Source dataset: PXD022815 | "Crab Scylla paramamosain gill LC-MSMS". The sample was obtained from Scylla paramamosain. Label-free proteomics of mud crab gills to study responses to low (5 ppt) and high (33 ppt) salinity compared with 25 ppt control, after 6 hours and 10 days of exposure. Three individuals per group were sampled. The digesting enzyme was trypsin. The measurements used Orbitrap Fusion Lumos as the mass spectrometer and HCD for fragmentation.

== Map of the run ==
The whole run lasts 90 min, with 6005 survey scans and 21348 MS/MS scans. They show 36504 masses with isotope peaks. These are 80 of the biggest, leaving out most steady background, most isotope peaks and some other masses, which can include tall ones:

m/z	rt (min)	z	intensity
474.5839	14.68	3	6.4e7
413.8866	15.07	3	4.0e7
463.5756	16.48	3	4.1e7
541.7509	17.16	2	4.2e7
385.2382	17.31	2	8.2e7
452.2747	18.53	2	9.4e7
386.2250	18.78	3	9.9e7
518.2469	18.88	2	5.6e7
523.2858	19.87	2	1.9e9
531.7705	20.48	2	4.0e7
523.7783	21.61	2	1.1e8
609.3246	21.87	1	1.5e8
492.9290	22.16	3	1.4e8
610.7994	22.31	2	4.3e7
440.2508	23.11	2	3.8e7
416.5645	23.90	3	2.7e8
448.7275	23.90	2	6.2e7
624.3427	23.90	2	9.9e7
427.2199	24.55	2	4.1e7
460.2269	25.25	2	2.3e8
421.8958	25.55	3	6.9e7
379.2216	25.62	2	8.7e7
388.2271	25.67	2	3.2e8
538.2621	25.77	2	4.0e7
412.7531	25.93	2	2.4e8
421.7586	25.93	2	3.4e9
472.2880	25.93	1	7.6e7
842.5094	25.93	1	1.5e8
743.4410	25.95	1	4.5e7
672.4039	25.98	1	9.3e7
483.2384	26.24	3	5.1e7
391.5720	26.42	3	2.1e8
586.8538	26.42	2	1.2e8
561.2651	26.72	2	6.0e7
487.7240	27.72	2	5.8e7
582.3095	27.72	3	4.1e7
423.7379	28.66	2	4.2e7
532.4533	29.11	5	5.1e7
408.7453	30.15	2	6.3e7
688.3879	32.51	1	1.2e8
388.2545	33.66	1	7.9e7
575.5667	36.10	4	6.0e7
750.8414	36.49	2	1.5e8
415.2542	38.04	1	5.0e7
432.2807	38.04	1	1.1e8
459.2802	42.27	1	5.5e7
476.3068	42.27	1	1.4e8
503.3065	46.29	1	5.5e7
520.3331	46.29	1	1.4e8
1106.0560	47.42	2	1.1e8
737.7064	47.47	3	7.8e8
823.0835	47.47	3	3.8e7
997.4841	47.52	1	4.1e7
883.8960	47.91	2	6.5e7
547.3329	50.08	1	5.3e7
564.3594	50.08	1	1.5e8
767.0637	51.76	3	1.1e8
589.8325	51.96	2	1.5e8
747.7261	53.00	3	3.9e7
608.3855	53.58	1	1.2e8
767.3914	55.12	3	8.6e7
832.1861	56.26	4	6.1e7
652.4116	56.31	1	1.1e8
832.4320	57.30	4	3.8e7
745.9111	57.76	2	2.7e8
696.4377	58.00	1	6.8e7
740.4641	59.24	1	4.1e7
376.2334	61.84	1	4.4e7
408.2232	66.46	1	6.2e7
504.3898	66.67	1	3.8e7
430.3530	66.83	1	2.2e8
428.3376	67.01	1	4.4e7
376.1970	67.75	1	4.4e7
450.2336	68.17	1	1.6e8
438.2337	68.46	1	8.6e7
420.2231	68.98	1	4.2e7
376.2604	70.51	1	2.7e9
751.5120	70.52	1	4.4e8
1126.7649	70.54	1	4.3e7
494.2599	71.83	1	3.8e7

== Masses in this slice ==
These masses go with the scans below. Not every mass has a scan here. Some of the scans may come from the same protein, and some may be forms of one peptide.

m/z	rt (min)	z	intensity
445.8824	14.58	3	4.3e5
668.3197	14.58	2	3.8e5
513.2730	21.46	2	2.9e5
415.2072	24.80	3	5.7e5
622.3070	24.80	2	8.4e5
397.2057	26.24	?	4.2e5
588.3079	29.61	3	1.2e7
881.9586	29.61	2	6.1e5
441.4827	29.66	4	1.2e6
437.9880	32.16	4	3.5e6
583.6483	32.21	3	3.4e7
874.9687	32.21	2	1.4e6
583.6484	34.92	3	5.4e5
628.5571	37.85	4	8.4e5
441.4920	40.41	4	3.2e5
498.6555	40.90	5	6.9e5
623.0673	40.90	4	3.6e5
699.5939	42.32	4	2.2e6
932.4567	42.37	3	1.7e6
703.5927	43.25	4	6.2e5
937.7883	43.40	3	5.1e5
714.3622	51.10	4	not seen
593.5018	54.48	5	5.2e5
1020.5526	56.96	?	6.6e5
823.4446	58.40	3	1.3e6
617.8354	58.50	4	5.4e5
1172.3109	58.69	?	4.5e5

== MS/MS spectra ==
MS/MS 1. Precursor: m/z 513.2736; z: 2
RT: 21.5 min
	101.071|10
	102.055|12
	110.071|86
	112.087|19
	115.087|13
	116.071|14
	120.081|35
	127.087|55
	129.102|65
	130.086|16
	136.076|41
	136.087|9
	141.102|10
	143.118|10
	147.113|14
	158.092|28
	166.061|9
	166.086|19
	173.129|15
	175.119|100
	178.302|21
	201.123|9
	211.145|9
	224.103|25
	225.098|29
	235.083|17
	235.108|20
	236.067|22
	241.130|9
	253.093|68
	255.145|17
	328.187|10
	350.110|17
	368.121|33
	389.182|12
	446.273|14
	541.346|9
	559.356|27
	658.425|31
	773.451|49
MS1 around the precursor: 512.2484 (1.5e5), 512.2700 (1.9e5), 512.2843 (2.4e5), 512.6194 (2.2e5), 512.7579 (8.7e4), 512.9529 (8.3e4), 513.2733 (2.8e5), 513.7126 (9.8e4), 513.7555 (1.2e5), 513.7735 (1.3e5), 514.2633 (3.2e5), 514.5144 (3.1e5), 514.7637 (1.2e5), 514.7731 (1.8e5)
Proposed sequence: N[+0.9840]HDVLATVR (prob. 98%)
Source protein: a variant or close relative of Hemocyanin subunit 1 (A0A0U1ZVT9)
What each peak is:
mz,ion
110.071,immonium H
112.087,immonium R-NH3
158.092,y1-NH3
173.129,internal-TV-CO
175.119,y1
201.123,internal-TV
225.098,a2
235.083,b2-H2O
236.067,b2-NH3
253.093,b2
328.187,internal-DVL
350.110,b3-H2O
368.121,b3
446.273,y4
541.346,y5-H2O
559.356,y5
658.425,y6
773.451,y7

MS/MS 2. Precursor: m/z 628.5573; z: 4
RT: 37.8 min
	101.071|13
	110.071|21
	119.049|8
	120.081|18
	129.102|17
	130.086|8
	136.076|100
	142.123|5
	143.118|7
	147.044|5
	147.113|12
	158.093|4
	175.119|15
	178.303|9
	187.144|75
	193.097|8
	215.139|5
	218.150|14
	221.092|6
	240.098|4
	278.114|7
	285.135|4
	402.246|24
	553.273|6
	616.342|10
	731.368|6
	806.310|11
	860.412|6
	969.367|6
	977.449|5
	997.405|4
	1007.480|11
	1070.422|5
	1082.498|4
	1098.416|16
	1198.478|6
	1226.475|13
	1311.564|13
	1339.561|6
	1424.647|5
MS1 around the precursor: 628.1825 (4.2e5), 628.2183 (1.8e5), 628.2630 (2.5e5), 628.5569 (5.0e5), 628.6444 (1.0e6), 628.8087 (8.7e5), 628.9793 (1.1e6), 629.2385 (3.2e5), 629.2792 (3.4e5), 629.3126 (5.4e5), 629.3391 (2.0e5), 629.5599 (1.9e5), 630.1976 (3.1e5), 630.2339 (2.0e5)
Proposed sequence: YGGYFPSRPDKVHFEDVDGVAR (prob. 90%)
Source protein: a variant or close relative of Hemocyanin subunit 1 (A0A0U1ZVT9)
What each peak is:
mz,ion
110.071,immonium H
120.081,immonium F
136.076,immonium Y
158.093,y1-NH3
175.119,y1
193.097,a2
221.092,b2
278.114,b3
285.135,internal-HF
402.246,y4
553.273,internal-PSRPD
616.342,y6
731.368,y7
860.412,y8
1007.480,y9

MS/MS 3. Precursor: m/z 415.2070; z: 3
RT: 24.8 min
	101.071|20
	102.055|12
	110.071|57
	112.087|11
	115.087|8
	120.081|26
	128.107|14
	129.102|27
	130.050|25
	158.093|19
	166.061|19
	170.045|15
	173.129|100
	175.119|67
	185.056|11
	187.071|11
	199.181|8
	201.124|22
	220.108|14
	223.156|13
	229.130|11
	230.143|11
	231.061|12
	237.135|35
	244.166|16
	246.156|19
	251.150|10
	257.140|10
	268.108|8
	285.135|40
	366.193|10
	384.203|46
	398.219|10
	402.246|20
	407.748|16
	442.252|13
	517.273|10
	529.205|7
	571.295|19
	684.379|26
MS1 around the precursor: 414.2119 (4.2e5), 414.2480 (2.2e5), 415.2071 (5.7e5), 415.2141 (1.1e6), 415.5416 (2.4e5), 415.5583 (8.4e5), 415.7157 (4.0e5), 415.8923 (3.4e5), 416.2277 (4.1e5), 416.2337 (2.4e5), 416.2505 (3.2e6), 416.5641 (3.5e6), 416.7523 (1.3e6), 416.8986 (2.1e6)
Proposed sequence: VHFEDVDGVAR (prob. 99%)
Source protein: a variant or close relative of Hemocyanin subunit 1 (A0A0U1ZVT9)
What each peak is:
mz,ion
102.055,immonium E
110.071,immonium H
112.087,immonium R-NH3
120.081,immonium F
158.093,y1-NH3
175.119,y1
229.130,y2-NH3
237.135,b2
246.156,y2
384.203,b3
402.246,y4
517.273,y5
529.205,internal-HFED

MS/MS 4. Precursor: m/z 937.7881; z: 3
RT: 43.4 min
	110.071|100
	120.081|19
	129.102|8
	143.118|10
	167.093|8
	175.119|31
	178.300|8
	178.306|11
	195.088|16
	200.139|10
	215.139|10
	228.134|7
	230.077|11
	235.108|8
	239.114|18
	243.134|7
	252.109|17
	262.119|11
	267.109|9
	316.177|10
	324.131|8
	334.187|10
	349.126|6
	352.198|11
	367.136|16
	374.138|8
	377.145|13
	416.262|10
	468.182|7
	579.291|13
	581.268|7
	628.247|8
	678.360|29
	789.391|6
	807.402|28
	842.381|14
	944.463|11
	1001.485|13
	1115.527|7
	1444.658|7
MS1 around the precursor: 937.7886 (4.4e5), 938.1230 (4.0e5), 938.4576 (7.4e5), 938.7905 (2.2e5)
Proposed sequence: LTHNDFNIEIGITNNNGHEVM[+31.9898]AAVR (prob. 90%)
Source protein: a variant or close relative of Hemocyanin subunit 1 (A0A0U1ZVT9)
What each peak is:
mz,ion
110.071,immonium H
120.081,immonium F
167.093,internal-GH-CO
175.119,y1
195.088,internal-GH
200.139,internal-NI-CO
215.139,b2
228.134,internal-NI
230.077,internal-ND
239.114,internal-TH
243.134,internal-IE
252.109,internal-HN
262.119,internal-FN
267.109,internal-HE
324.131,internal-GHE
334.187,b3-H2O
352.198,b3
367.136,internal-HND
377.145,internal-NDF
416.262,y4
468.182,internal-THND
579.291,y5
581.268,b5
678.360,y6
789.391,y7-H2O
807.402,y7
842.381,b7
944.463,y8
1001.485,y9
1115.527,y10
1444.658,y13

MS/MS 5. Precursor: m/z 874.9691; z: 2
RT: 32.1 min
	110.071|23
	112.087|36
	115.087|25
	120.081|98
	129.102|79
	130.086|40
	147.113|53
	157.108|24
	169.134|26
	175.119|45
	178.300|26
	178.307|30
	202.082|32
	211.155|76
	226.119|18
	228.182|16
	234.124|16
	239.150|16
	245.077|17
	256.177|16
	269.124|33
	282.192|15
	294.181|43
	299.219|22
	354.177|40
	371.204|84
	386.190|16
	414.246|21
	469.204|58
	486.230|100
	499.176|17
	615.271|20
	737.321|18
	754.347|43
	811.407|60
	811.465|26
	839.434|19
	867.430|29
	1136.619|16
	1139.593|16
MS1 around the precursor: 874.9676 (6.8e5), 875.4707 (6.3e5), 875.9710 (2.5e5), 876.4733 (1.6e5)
Proposed sequence: RVDDERIITGVSNFK (prob. 90%)
Source protein: a variant or close relative of Hemocyanin subunit 1 (A0A0U1ZVT9)
What each peak is:
mz,ion
112.087,immonium R-NH3
120.081,immonium F
129.102,y1-H2O
130.086,y1-NH3
147.113,y1
202.082,internal-SN
228.182,a2
239.150,b2-NH3
245.077,internal-DE
256.177,b2
294.181,y2
354.177,b3-NH3
371.204,b3
469.204,b4-NH3
486.230,b4
615.271,b5
754.347,b6-NH3
867.430,b7-NH3

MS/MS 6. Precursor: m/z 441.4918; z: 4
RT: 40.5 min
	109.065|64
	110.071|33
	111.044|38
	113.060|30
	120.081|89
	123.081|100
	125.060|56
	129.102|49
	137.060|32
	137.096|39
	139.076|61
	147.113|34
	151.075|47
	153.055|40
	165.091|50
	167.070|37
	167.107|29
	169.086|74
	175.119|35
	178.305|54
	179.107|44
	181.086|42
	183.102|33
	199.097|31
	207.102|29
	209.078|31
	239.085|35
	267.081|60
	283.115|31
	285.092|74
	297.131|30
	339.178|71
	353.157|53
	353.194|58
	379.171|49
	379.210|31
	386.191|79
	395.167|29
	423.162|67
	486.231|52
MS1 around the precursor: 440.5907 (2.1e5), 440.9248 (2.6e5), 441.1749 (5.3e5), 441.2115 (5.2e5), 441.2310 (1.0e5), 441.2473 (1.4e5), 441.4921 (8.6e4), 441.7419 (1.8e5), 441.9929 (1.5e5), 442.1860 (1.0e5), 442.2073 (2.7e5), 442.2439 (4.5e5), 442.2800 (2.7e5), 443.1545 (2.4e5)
Proposed sequence: RVDDERIITSLGNFK (prob. 60%); alternatively anything else (prob. 40%)
Source protein: a variant or close relative of Hemocyanin subunit 1 (A0A0U1ZVT9), if the peptide is right
What each peak is:
mz,ion
120.081,b2-NH3^2
129.102,y1-H2O
147.113,y1
353.194,b3-H2O
386.191,b6^2
486.231,b4

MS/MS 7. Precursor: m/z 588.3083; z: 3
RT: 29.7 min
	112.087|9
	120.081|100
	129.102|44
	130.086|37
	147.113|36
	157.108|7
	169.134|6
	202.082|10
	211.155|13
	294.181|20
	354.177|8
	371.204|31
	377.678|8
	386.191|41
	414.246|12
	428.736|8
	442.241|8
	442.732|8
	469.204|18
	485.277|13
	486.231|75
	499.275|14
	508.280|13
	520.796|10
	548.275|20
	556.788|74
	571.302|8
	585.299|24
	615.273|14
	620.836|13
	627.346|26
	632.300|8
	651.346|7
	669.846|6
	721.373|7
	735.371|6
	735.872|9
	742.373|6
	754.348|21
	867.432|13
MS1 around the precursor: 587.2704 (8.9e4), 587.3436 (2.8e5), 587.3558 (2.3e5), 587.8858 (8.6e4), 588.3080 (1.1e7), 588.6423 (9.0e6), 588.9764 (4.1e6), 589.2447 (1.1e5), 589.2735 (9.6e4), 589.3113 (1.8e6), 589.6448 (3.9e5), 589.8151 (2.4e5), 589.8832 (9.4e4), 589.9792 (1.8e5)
Proposed sequence: RVDDERIIN[+0.9840]GVSNFK (prob. 99%)
Source protein: a variant or close relative of Hemocyanin subunit 1 (A0A0U1ZVT9)
What each peak is:
mz,ion
112.087,immonium R-NH3
120.081,b2-NH3^2
129.102,y1-H2O
130.086,y1-NH3
147.113,y1
202.082,internal-SN
294.181,y2
354.177,b3-NH3
371.204,b3
377.678,b6-NH3^2
386.191,b6^2
442.732,b7^2
469.204,b4-NH3
486.231,b4
499.275,b8^2
548.275,b9-NH3^2
556.788,b9^2
585.299,b10^2
615.273,b5
651.346,y6
735.371,b13^2
735.872,b13^2 M+1
754.348,b6-NH3
867.432,b7-NH3

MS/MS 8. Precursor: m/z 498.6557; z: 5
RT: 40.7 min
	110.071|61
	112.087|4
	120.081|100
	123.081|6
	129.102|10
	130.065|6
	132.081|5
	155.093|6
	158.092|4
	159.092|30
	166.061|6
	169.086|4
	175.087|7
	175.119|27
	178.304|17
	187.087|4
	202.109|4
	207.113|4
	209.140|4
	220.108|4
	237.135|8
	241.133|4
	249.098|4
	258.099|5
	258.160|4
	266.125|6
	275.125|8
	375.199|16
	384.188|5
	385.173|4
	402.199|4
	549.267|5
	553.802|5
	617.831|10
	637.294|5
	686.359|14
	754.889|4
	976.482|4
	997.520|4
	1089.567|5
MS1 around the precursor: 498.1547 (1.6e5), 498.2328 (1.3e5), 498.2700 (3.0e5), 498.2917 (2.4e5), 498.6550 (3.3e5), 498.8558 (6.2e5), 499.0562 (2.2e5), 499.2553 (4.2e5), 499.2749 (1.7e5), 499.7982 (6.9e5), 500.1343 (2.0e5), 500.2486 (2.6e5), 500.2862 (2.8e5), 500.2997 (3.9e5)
Proposed sequence: KGESFFWVHHQLTVRFDAER (prob. 90%)
Source protein: a variant or close relative of Hemocyanin subunit 1 (A0A0U1ZVT9)
What each peak is:
mz,ion
110.071,immonium H
112.087,immonium R-NH3
120.081,immonium F
158.092,y1-NH3
159.092,immonium W
175.119,y1
209.140,internal-VH-CO
237.135,internal-VH
266.125,internal-HQ
275.125,internal-HH
375.199,y3
384.188,b4-H2O
385.173,b4-NH3
402.199,b4
549.267,b5
553.802,y9^2
617.831,y10^2
637.294,y5
686.359,y11^2
754.889,y12^2
976.482,y8-NH3
1089.567,y9-NH3

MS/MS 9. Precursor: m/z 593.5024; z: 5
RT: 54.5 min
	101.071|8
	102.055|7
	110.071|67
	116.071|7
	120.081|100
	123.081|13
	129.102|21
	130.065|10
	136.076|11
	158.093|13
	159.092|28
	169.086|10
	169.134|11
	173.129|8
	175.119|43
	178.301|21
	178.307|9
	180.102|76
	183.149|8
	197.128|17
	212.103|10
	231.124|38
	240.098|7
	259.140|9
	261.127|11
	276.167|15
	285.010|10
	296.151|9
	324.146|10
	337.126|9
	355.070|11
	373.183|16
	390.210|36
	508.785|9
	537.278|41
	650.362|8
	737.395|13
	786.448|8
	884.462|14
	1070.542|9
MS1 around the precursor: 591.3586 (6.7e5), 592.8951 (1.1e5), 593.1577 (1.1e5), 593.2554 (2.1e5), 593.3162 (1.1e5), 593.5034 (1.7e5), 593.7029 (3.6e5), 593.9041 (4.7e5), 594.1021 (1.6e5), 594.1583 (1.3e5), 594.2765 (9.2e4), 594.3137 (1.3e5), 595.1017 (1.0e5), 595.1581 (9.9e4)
Proposed sequence: LM[+15.9949]QELNDERLLEQKHWFSLFNTR (prob. 90%)
Source protein: a variant or close relative of Hemocyanin subunit 1 (A0A0U1ZVT9)
What each peak is:
mz,ion
101.071,immonium Q
102.055,immonium E
110.071,immonium H
120.081,immonium F
158.093,y1-NH3
159.092,immonium W
175.119,y1
197.128,b2-CH4SO
259.140,y2-NH3
261.127,b2
276.167,y2
296.151,internal-HW-CO
324.146,internal-HW
373.183,y3-NH3
390.210,y3
537.278,y4
650.362,y5
737.395,y6
884.462,y7
1070.542,y8

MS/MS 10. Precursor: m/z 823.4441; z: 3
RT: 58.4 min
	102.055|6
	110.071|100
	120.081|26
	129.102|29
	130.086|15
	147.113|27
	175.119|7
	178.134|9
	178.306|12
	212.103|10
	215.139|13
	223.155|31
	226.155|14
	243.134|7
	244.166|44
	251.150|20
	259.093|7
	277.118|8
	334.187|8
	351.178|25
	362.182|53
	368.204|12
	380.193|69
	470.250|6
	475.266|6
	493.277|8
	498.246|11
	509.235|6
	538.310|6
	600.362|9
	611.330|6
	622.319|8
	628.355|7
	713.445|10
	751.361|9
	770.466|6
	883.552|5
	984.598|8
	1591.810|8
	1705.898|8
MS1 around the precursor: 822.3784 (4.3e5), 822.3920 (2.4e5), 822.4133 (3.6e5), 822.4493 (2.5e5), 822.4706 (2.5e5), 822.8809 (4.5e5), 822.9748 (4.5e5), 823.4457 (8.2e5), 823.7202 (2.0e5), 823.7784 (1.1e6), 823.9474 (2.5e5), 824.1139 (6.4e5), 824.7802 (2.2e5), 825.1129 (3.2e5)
Proposed sequence: ELHIEEFESSLGLPNRFLIPK (prob. 90%)
Source protein: a variant or close relative of Hemocyanin subunit 1 (A0A0U1ZVT9)
What each peak is:
mz,ion
102.055,a1
110.071,immonium H
120.081,immonium F
129.102,y1-H2O
130.086,y1-NH3
147.113,y1
212.103,internal-PN
215.139,a2
223.155,internal-LH-CO
226.155,y2-H2O
243.134,b2
244.166,y2
251.150,internal-LH
259.093,internal-EE
277.118,internal-EF
362.182,b3-H2O
368.204,internal-PNR
380.193,b3
475.266,b4-H2O
493.277,b4
509.235,internal-HIEE
622.319,b5
628.355,internal-PNRFL
751.361,b6
984.598,y8

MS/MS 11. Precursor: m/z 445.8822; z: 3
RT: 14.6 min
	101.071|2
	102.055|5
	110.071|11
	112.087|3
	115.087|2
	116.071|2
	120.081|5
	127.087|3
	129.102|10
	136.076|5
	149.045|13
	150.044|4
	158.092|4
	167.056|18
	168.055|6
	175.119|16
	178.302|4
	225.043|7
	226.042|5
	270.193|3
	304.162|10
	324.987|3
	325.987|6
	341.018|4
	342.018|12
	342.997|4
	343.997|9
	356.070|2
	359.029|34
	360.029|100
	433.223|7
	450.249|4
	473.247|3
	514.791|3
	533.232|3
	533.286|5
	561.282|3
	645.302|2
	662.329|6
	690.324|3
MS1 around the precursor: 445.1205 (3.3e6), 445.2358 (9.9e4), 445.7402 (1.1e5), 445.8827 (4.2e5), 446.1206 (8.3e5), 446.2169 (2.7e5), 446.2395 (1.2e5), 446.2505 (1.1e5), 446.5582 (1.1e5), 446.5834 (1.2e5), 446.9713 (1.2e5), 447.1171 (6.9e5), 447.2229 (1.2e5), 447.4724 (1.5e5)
Proposed sequence: RLM[+31.9898]QELNDER (prob. 40%); alternatively anything else (prob. 60%)
Source protein: a variant or close relative of Hemocyanin subunit 1 (A0A0U1ZVT9), if the peptide is right
What each peak is:
mz,ion
101.071,immonium Q
102.055,immonium E
112.087,immonium R-NH3
127.087,b2-NH3^2
158.092,y1-NH3
175.119,y1
270.193,b2
304.162,y2
433.223,b3
533.232,y4
533.286,a4
561.282,b4
662.329,a5
690.324,b5

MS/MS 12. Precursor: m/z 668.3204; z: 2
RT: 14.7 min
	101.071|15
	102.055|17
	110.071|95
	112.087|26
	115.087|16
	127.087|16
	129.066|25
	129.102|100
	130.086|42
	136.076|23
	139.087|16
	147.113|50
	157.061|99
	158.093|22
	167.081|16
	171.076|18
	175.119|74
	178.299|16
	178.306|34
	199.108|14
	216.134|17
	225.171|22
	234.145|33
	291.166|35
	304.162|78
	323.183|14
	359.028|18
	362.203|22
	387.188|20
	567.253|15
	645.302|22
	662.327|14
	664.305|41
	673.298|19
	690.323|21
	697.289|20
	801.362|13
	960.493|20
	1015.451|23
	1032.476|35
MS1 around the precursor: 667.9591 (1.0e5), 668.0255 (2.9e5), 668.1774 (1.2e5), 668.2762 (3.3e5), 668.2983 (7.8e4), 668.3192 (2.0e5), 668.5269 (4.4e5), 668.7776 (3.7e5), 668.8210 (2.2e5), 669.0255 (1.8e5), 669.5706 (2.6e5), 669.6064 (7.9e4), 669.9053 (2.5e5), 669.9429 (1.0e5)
Proposed sequence: RLM[+31.9898]QELNDER (prob. 40%); alternatively anything else (prob. 60%)
Source protein: a variant or close relative of Hemocyanin subunit 1 (A0A0U1ZVT9), if the peptide is right
What each peak is:
mz,ion
101.071,immonium Q
102.055,immonium E
112.087,immonium R-NH3
158.093,y1-NH3
175.119,y1
304.162,y2
662.327,a5
673.298,b5-NH3
690.323,b5
1015.451,b8-NH3
1032.476,b8

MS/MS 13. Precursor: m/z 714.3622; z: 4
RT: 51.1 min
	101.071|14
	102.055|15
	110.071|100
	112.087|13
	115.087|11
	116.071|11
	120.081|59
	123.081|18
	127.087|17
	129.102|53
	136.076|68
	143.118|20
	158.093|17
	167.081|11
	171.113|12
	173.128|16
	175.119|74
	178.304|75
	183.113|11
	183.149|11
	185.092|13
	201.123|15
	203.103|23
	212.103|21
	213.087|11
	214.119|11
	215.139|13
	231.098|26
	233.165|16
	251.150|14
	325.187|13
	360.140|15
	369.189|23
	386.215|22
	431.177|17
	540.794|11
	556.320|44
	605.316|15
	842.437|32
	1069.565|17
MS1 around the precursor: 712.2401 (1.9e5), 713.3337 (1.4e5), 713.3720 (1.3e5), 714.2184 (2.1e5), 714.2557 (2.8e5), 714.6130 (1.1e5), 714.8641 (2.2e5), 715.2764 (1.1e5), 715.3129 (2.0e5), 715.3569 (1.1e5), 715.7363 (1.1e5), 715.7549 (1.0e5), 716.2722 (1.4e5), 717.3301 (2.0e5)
Proposed sequence: TEEAIQQGKELHIEEFESSLGLPNR (prob. 90%)
Source protein: a variant or close relative of Hemocyanin subunit 1 (A0A0U1ZVT9)
What each peak is:
mz,ion
101.071,immonium Q
102.055,immonium E
110.071,immonium H
112.087,immonium R-NH3
120.081,immonium F
143.118,internal-LG-CO
158.093,y1-NH3
171.113,internal-LG
173.128,internal-SL-CO
175.119,y1
183.113,internal-SL-H2O
201.123,internal-SL
203.103,a2
212.103,internal-PN
213.087,b2-H2O
231.098,b2
251.150,internal-LH
325.187,internal-LPN
360.140,b3
369.189,y3-NH3
386.215,y3
431.177,b4
556.320,y5

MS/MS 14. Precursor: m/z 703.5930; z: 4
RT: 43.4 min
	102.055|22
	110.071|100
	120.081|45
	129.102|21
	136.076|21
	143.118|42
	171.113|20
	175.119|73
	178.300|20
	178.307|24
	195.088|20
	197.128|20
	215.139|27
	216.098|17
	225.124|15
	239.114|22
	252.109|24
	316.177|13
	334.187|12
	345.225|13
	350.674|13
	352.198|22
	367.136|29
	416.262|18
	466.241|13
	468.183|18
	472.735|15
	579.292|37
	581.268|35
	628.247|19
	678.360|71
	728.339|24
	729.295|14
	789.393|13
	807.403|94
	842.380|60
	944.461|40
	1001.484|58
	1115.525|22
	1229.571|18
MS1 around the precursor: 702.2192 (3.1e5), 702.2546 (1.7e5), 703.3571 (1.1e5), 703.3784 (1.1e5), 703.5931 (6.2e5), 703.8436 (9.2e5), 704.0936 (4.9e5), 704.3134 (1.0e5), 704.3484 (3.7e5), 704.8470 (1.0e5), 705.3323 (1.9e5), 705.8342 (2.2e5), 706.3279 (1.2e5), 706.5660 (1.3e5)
Same neutral mass as scan 4, at another charge and at about the same time. Recurring here: scan 4's y1, y4, y5, y6, y7, y8, y9 and y10.
Proposed sequence: LTHNDFNIEIGITNNNGHEVM[+31.9898]AAVR (prob. 90%)
Source protein: a variant or close relative of Hemocyanin subunit 1 (A0A0U1ZVT9)
What each peak is:
mz,ion
102.055,immonium E
110.071,immonium H
120.081,immonium F
143.118,internal-IG-CO
171.113,internal-IG
175.119,y1
195.088,internal-GH
197.128,b2-H2O
215.139,b2
216.098,internal-TN
239.114,internal-TH
252.109,internal-HN
334.187,b3-H2O
345.225,y3
352.198,b3
367.136,internal-HND
416.262,y4
466.241,b4
468.183,internal-THND
472.735,y8^2
579.292,y5
581.268,b5
678.360,y6
728.339,b6
789.393,y7-H2O
807.403,y7
842.380,b7
944.461,y8
1001.484,y9
1115.525,y10
1229.571,y11

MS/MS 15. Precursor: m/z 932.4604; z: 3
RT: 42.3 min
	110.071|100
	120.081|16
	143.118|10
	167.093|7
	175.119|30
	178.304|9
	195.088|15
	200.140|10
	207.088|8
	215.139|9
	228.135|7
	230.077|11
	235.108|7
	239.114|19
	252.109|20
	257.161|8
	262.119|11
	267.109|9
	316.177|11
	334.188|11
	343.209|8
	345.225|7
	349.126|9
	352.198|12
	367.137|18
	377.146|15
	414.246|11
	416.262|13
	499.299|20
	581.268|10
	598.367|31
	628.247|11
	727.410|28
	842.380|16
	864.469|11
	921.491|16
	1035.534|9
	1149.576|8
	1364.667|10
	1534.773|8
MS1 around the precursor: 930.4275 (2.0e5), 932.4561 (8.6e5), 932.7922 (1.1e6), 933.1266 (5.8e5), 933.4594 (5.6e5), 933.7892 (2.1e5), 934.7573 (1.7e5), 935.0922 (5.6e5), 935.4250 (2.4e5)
Against scan 4, the neutral mass is about 15.98 Da lighter. The peaks in common include scan 4's b2, b3, b5, b7, y1 and y4.
Proposed sequence: LTHNDFNIEIGITNNNGHEVM[+15.9949]AAVR (prob. 90%)
Source protein: a variant or close relative of Hemocyanin subunit 1 (A0A0U1ZVT9)
What each peak is:
mz,ion
110.071,immonium H
120.081,immonium F
175.119,y1
215.139,b2
257.161,y2-NH3
334.188,b3-H2O
345.225,y3
352.198,b3
367.137,internal-HND
377.146,internal-NDF
416.262,y4
499.299,y5-CH4SO
581.268,b5
598.367,y6-CH4SO
727.410,y7-CH4SO
842.380,b7
864.469,y8-CH4SO
921.491,y9-CH4SO
1035.534,y10-CH4SO
1149.576,y11-CH4SO
1364.667,y13-CH4SO
1534.773,y15-CH4SO

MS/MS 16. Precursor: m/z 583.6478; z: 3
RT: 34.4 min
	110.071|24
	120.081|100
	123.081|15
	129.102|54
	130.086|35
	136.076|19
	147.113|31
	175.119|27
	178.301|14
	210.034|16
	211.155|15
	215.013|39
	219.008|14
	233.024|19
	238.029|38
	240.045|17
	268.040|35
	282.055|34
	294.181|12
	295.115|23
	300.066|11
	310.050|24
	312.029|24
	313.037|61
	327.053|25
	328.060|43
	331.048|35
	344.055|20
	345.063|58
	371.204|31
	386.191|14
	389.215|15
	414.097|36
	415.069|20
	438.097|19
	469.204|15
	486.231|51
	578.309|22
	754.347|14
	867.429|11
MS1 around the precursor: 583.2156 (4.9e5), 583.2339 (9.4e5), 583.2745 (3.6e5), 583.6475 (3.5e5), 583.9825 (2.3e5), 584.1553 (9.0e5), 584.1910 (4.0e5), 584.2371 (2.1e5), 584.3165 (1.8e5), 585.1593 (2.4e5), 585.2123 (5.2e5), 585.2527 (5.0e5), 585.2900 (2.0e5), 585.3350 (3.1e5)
The same neutral mass as scan 5, at another charge, but 2 min later. The peaks in common include scan 5's b3, b4, y1 and y2.
Proposed sequence: RVDDERIITGVSNFK (prob. 90%)
Source protein: a variant or close relative of Hemocyanin subunit 1 (A0A0U1ZVT9)
What each peak is:
mz,ion
120.081,b2-NH3^2
129.102,y1-H2O
130.086,y1-NH3
147.113,y1
294.181,y2
371.204,b3
386.191,b6^2
469.204,b4-NH3
486.231,b4
578.309,b10^2
754.347,b6-NH3
867.429,b7-NH3

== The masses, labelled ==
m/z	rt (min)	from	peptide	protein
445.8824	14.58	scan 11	RLM[+31.9898]QELNDER (only a guess)	a variant or close relative of Hemocyanin subunit 1 (A0A0U1ZVT9), if the peptide is right
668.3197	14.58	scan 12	RLM[+31.9898]QELNDER (only a guess)	a variant or close relative of Hemocyanin subunit 1 (A0A0U1ZVT9), if the peptide is right
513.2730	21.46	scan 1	N[+0.9840]HDVLATVR	a variant or close relative of Hemocyanin subunit 1 (A0A0U1ZVT9)
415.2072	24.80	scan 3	VHFEDVDGVAR	a variant or close relative of Hemocyanin subunit 1 (A0A0U1ZVT9)
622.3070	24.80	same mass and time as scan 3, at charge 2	VHFEDVDGVAR	a variant or close relative of Hemocyanin subunit 1 (A0A0U1ZVT9)
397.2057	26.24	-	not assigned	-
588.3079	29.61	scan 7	RVDDERIIN[+0.9840]GVSNFK	a variant or close relative of Hemocyanin subunit 1 (A0A0U1ZVT9)
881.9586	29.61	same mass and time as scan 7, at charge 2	RVDDERIIN[+0.9840]GVSNFK	a variant or close relative of Hemocyanin subunit 1 (A0A0U1ZVT9)
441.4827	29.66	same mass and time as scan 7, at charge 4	RVDDERIIN[+0.9840]GVSNFK	a variant or close relative of Hemocyanin subunit 1 (A0A0U1ZVT9)
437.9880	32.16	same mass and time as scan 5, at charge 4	RVDDERIITGVSNFK	a variant or close relative of Hemocyanin subunit 1 (A0A0U1ZVT9)
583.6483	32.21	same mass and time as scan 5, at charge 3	RVDDERIITGVSNFK	a variant or close relative of Hemocyanin subunit 1 (A0A0U1ZVT9)
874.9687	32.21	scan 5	RVDDERIITGVSNFK	a variant or close relative of Hemocyanin subunit 1 (A0A0U1ZVT9)
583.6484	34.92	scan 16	RVDDERIITGVSNFK	a variant or close relative of Hemocyanin subunit 1 (A0A0U1ZVT9)
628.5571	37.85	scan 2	YGGYFPSRPDKVHFEDVDGVAR	a variant or close relative of Hemocyanin subunit 1 (A0A0U1ZVT9)
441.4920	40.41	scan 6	RVDDERIITSLGNFK (uncertain)	a variant or close relative of Hemocyanin subunit 1 (A0A0U1ZVT9), if the peptide is right
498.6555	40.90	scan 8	KGESFFWVHHQLTVRFDAER	a variant or close relative of Hemocyanin subunit 1 (A0A0U1ZVT9)
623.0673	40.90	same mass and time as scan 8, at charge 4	KGESFFWVHHQLTVRFDAER	a variant or close relative of Hemocyanin subunit 1 (A0A0U1ZVT9)
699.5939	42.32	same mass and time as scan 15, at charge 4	LTHNDFNIEIGITNNNGHEVM[+15.9949]AAVR	a variant or close relative of Hemocyanin subunit 1 (A0A0U1ZVT9)
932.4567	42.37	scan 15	LTHNDFNIEIGITNNNGHEVM[+15.9949]AAVR	a variant or close relative of Hemocyanin subunit 1 (A0A0U1ZVT9)
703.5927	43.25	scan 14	LTHNDFNIEIGITNNNGHEVM[+31.9898]AAVR	a variant or close relative of Hemocyanin subunit 1 (A0A0U1ZVT9)
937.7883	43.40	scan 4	LTHNDFNIEIGITNNNGHEVM[+31.9898]AAVR	a variant or close relative of Hemocyanin subunit 1 (A0A0U1ZVT9)
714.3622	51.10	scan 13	TEEAIQQGKELHIEEFESSLGLPNR	a variant or close relative of Hemocyanin subunit 1 (A0A0U1ZVT9)
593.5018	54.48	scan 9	LM[+15.9949]QELNDERLLEQKHWFSLFNTR	a variant or close relative of Hemocyanin subunit 1 (A0A0U1ZVT9)
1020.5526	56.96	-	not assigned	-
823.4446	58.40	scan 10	ELHIEEFESSLGLPNRFLIPK	a variant or close relative of Hemocyanin subunit 1 (A0A0U1ZVT9)
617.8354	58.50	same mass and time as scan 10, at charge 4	ELHIEEFESSLGLPNRFLIPK	a variant or close relative of Hemocyanin subunit 1 (A0A0U1ZVT9)
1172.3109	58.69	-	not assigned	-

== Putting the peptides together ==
- Scans 1, 2, 3, 4, 5, 7, 8, 9, 10, 13, 14, 15 and 16: 10 peptides of Hemocyanin subunit 1 (A0A0U1ZVT9) or of its close relatives. Scans 6, 11 and 12 may belong here too.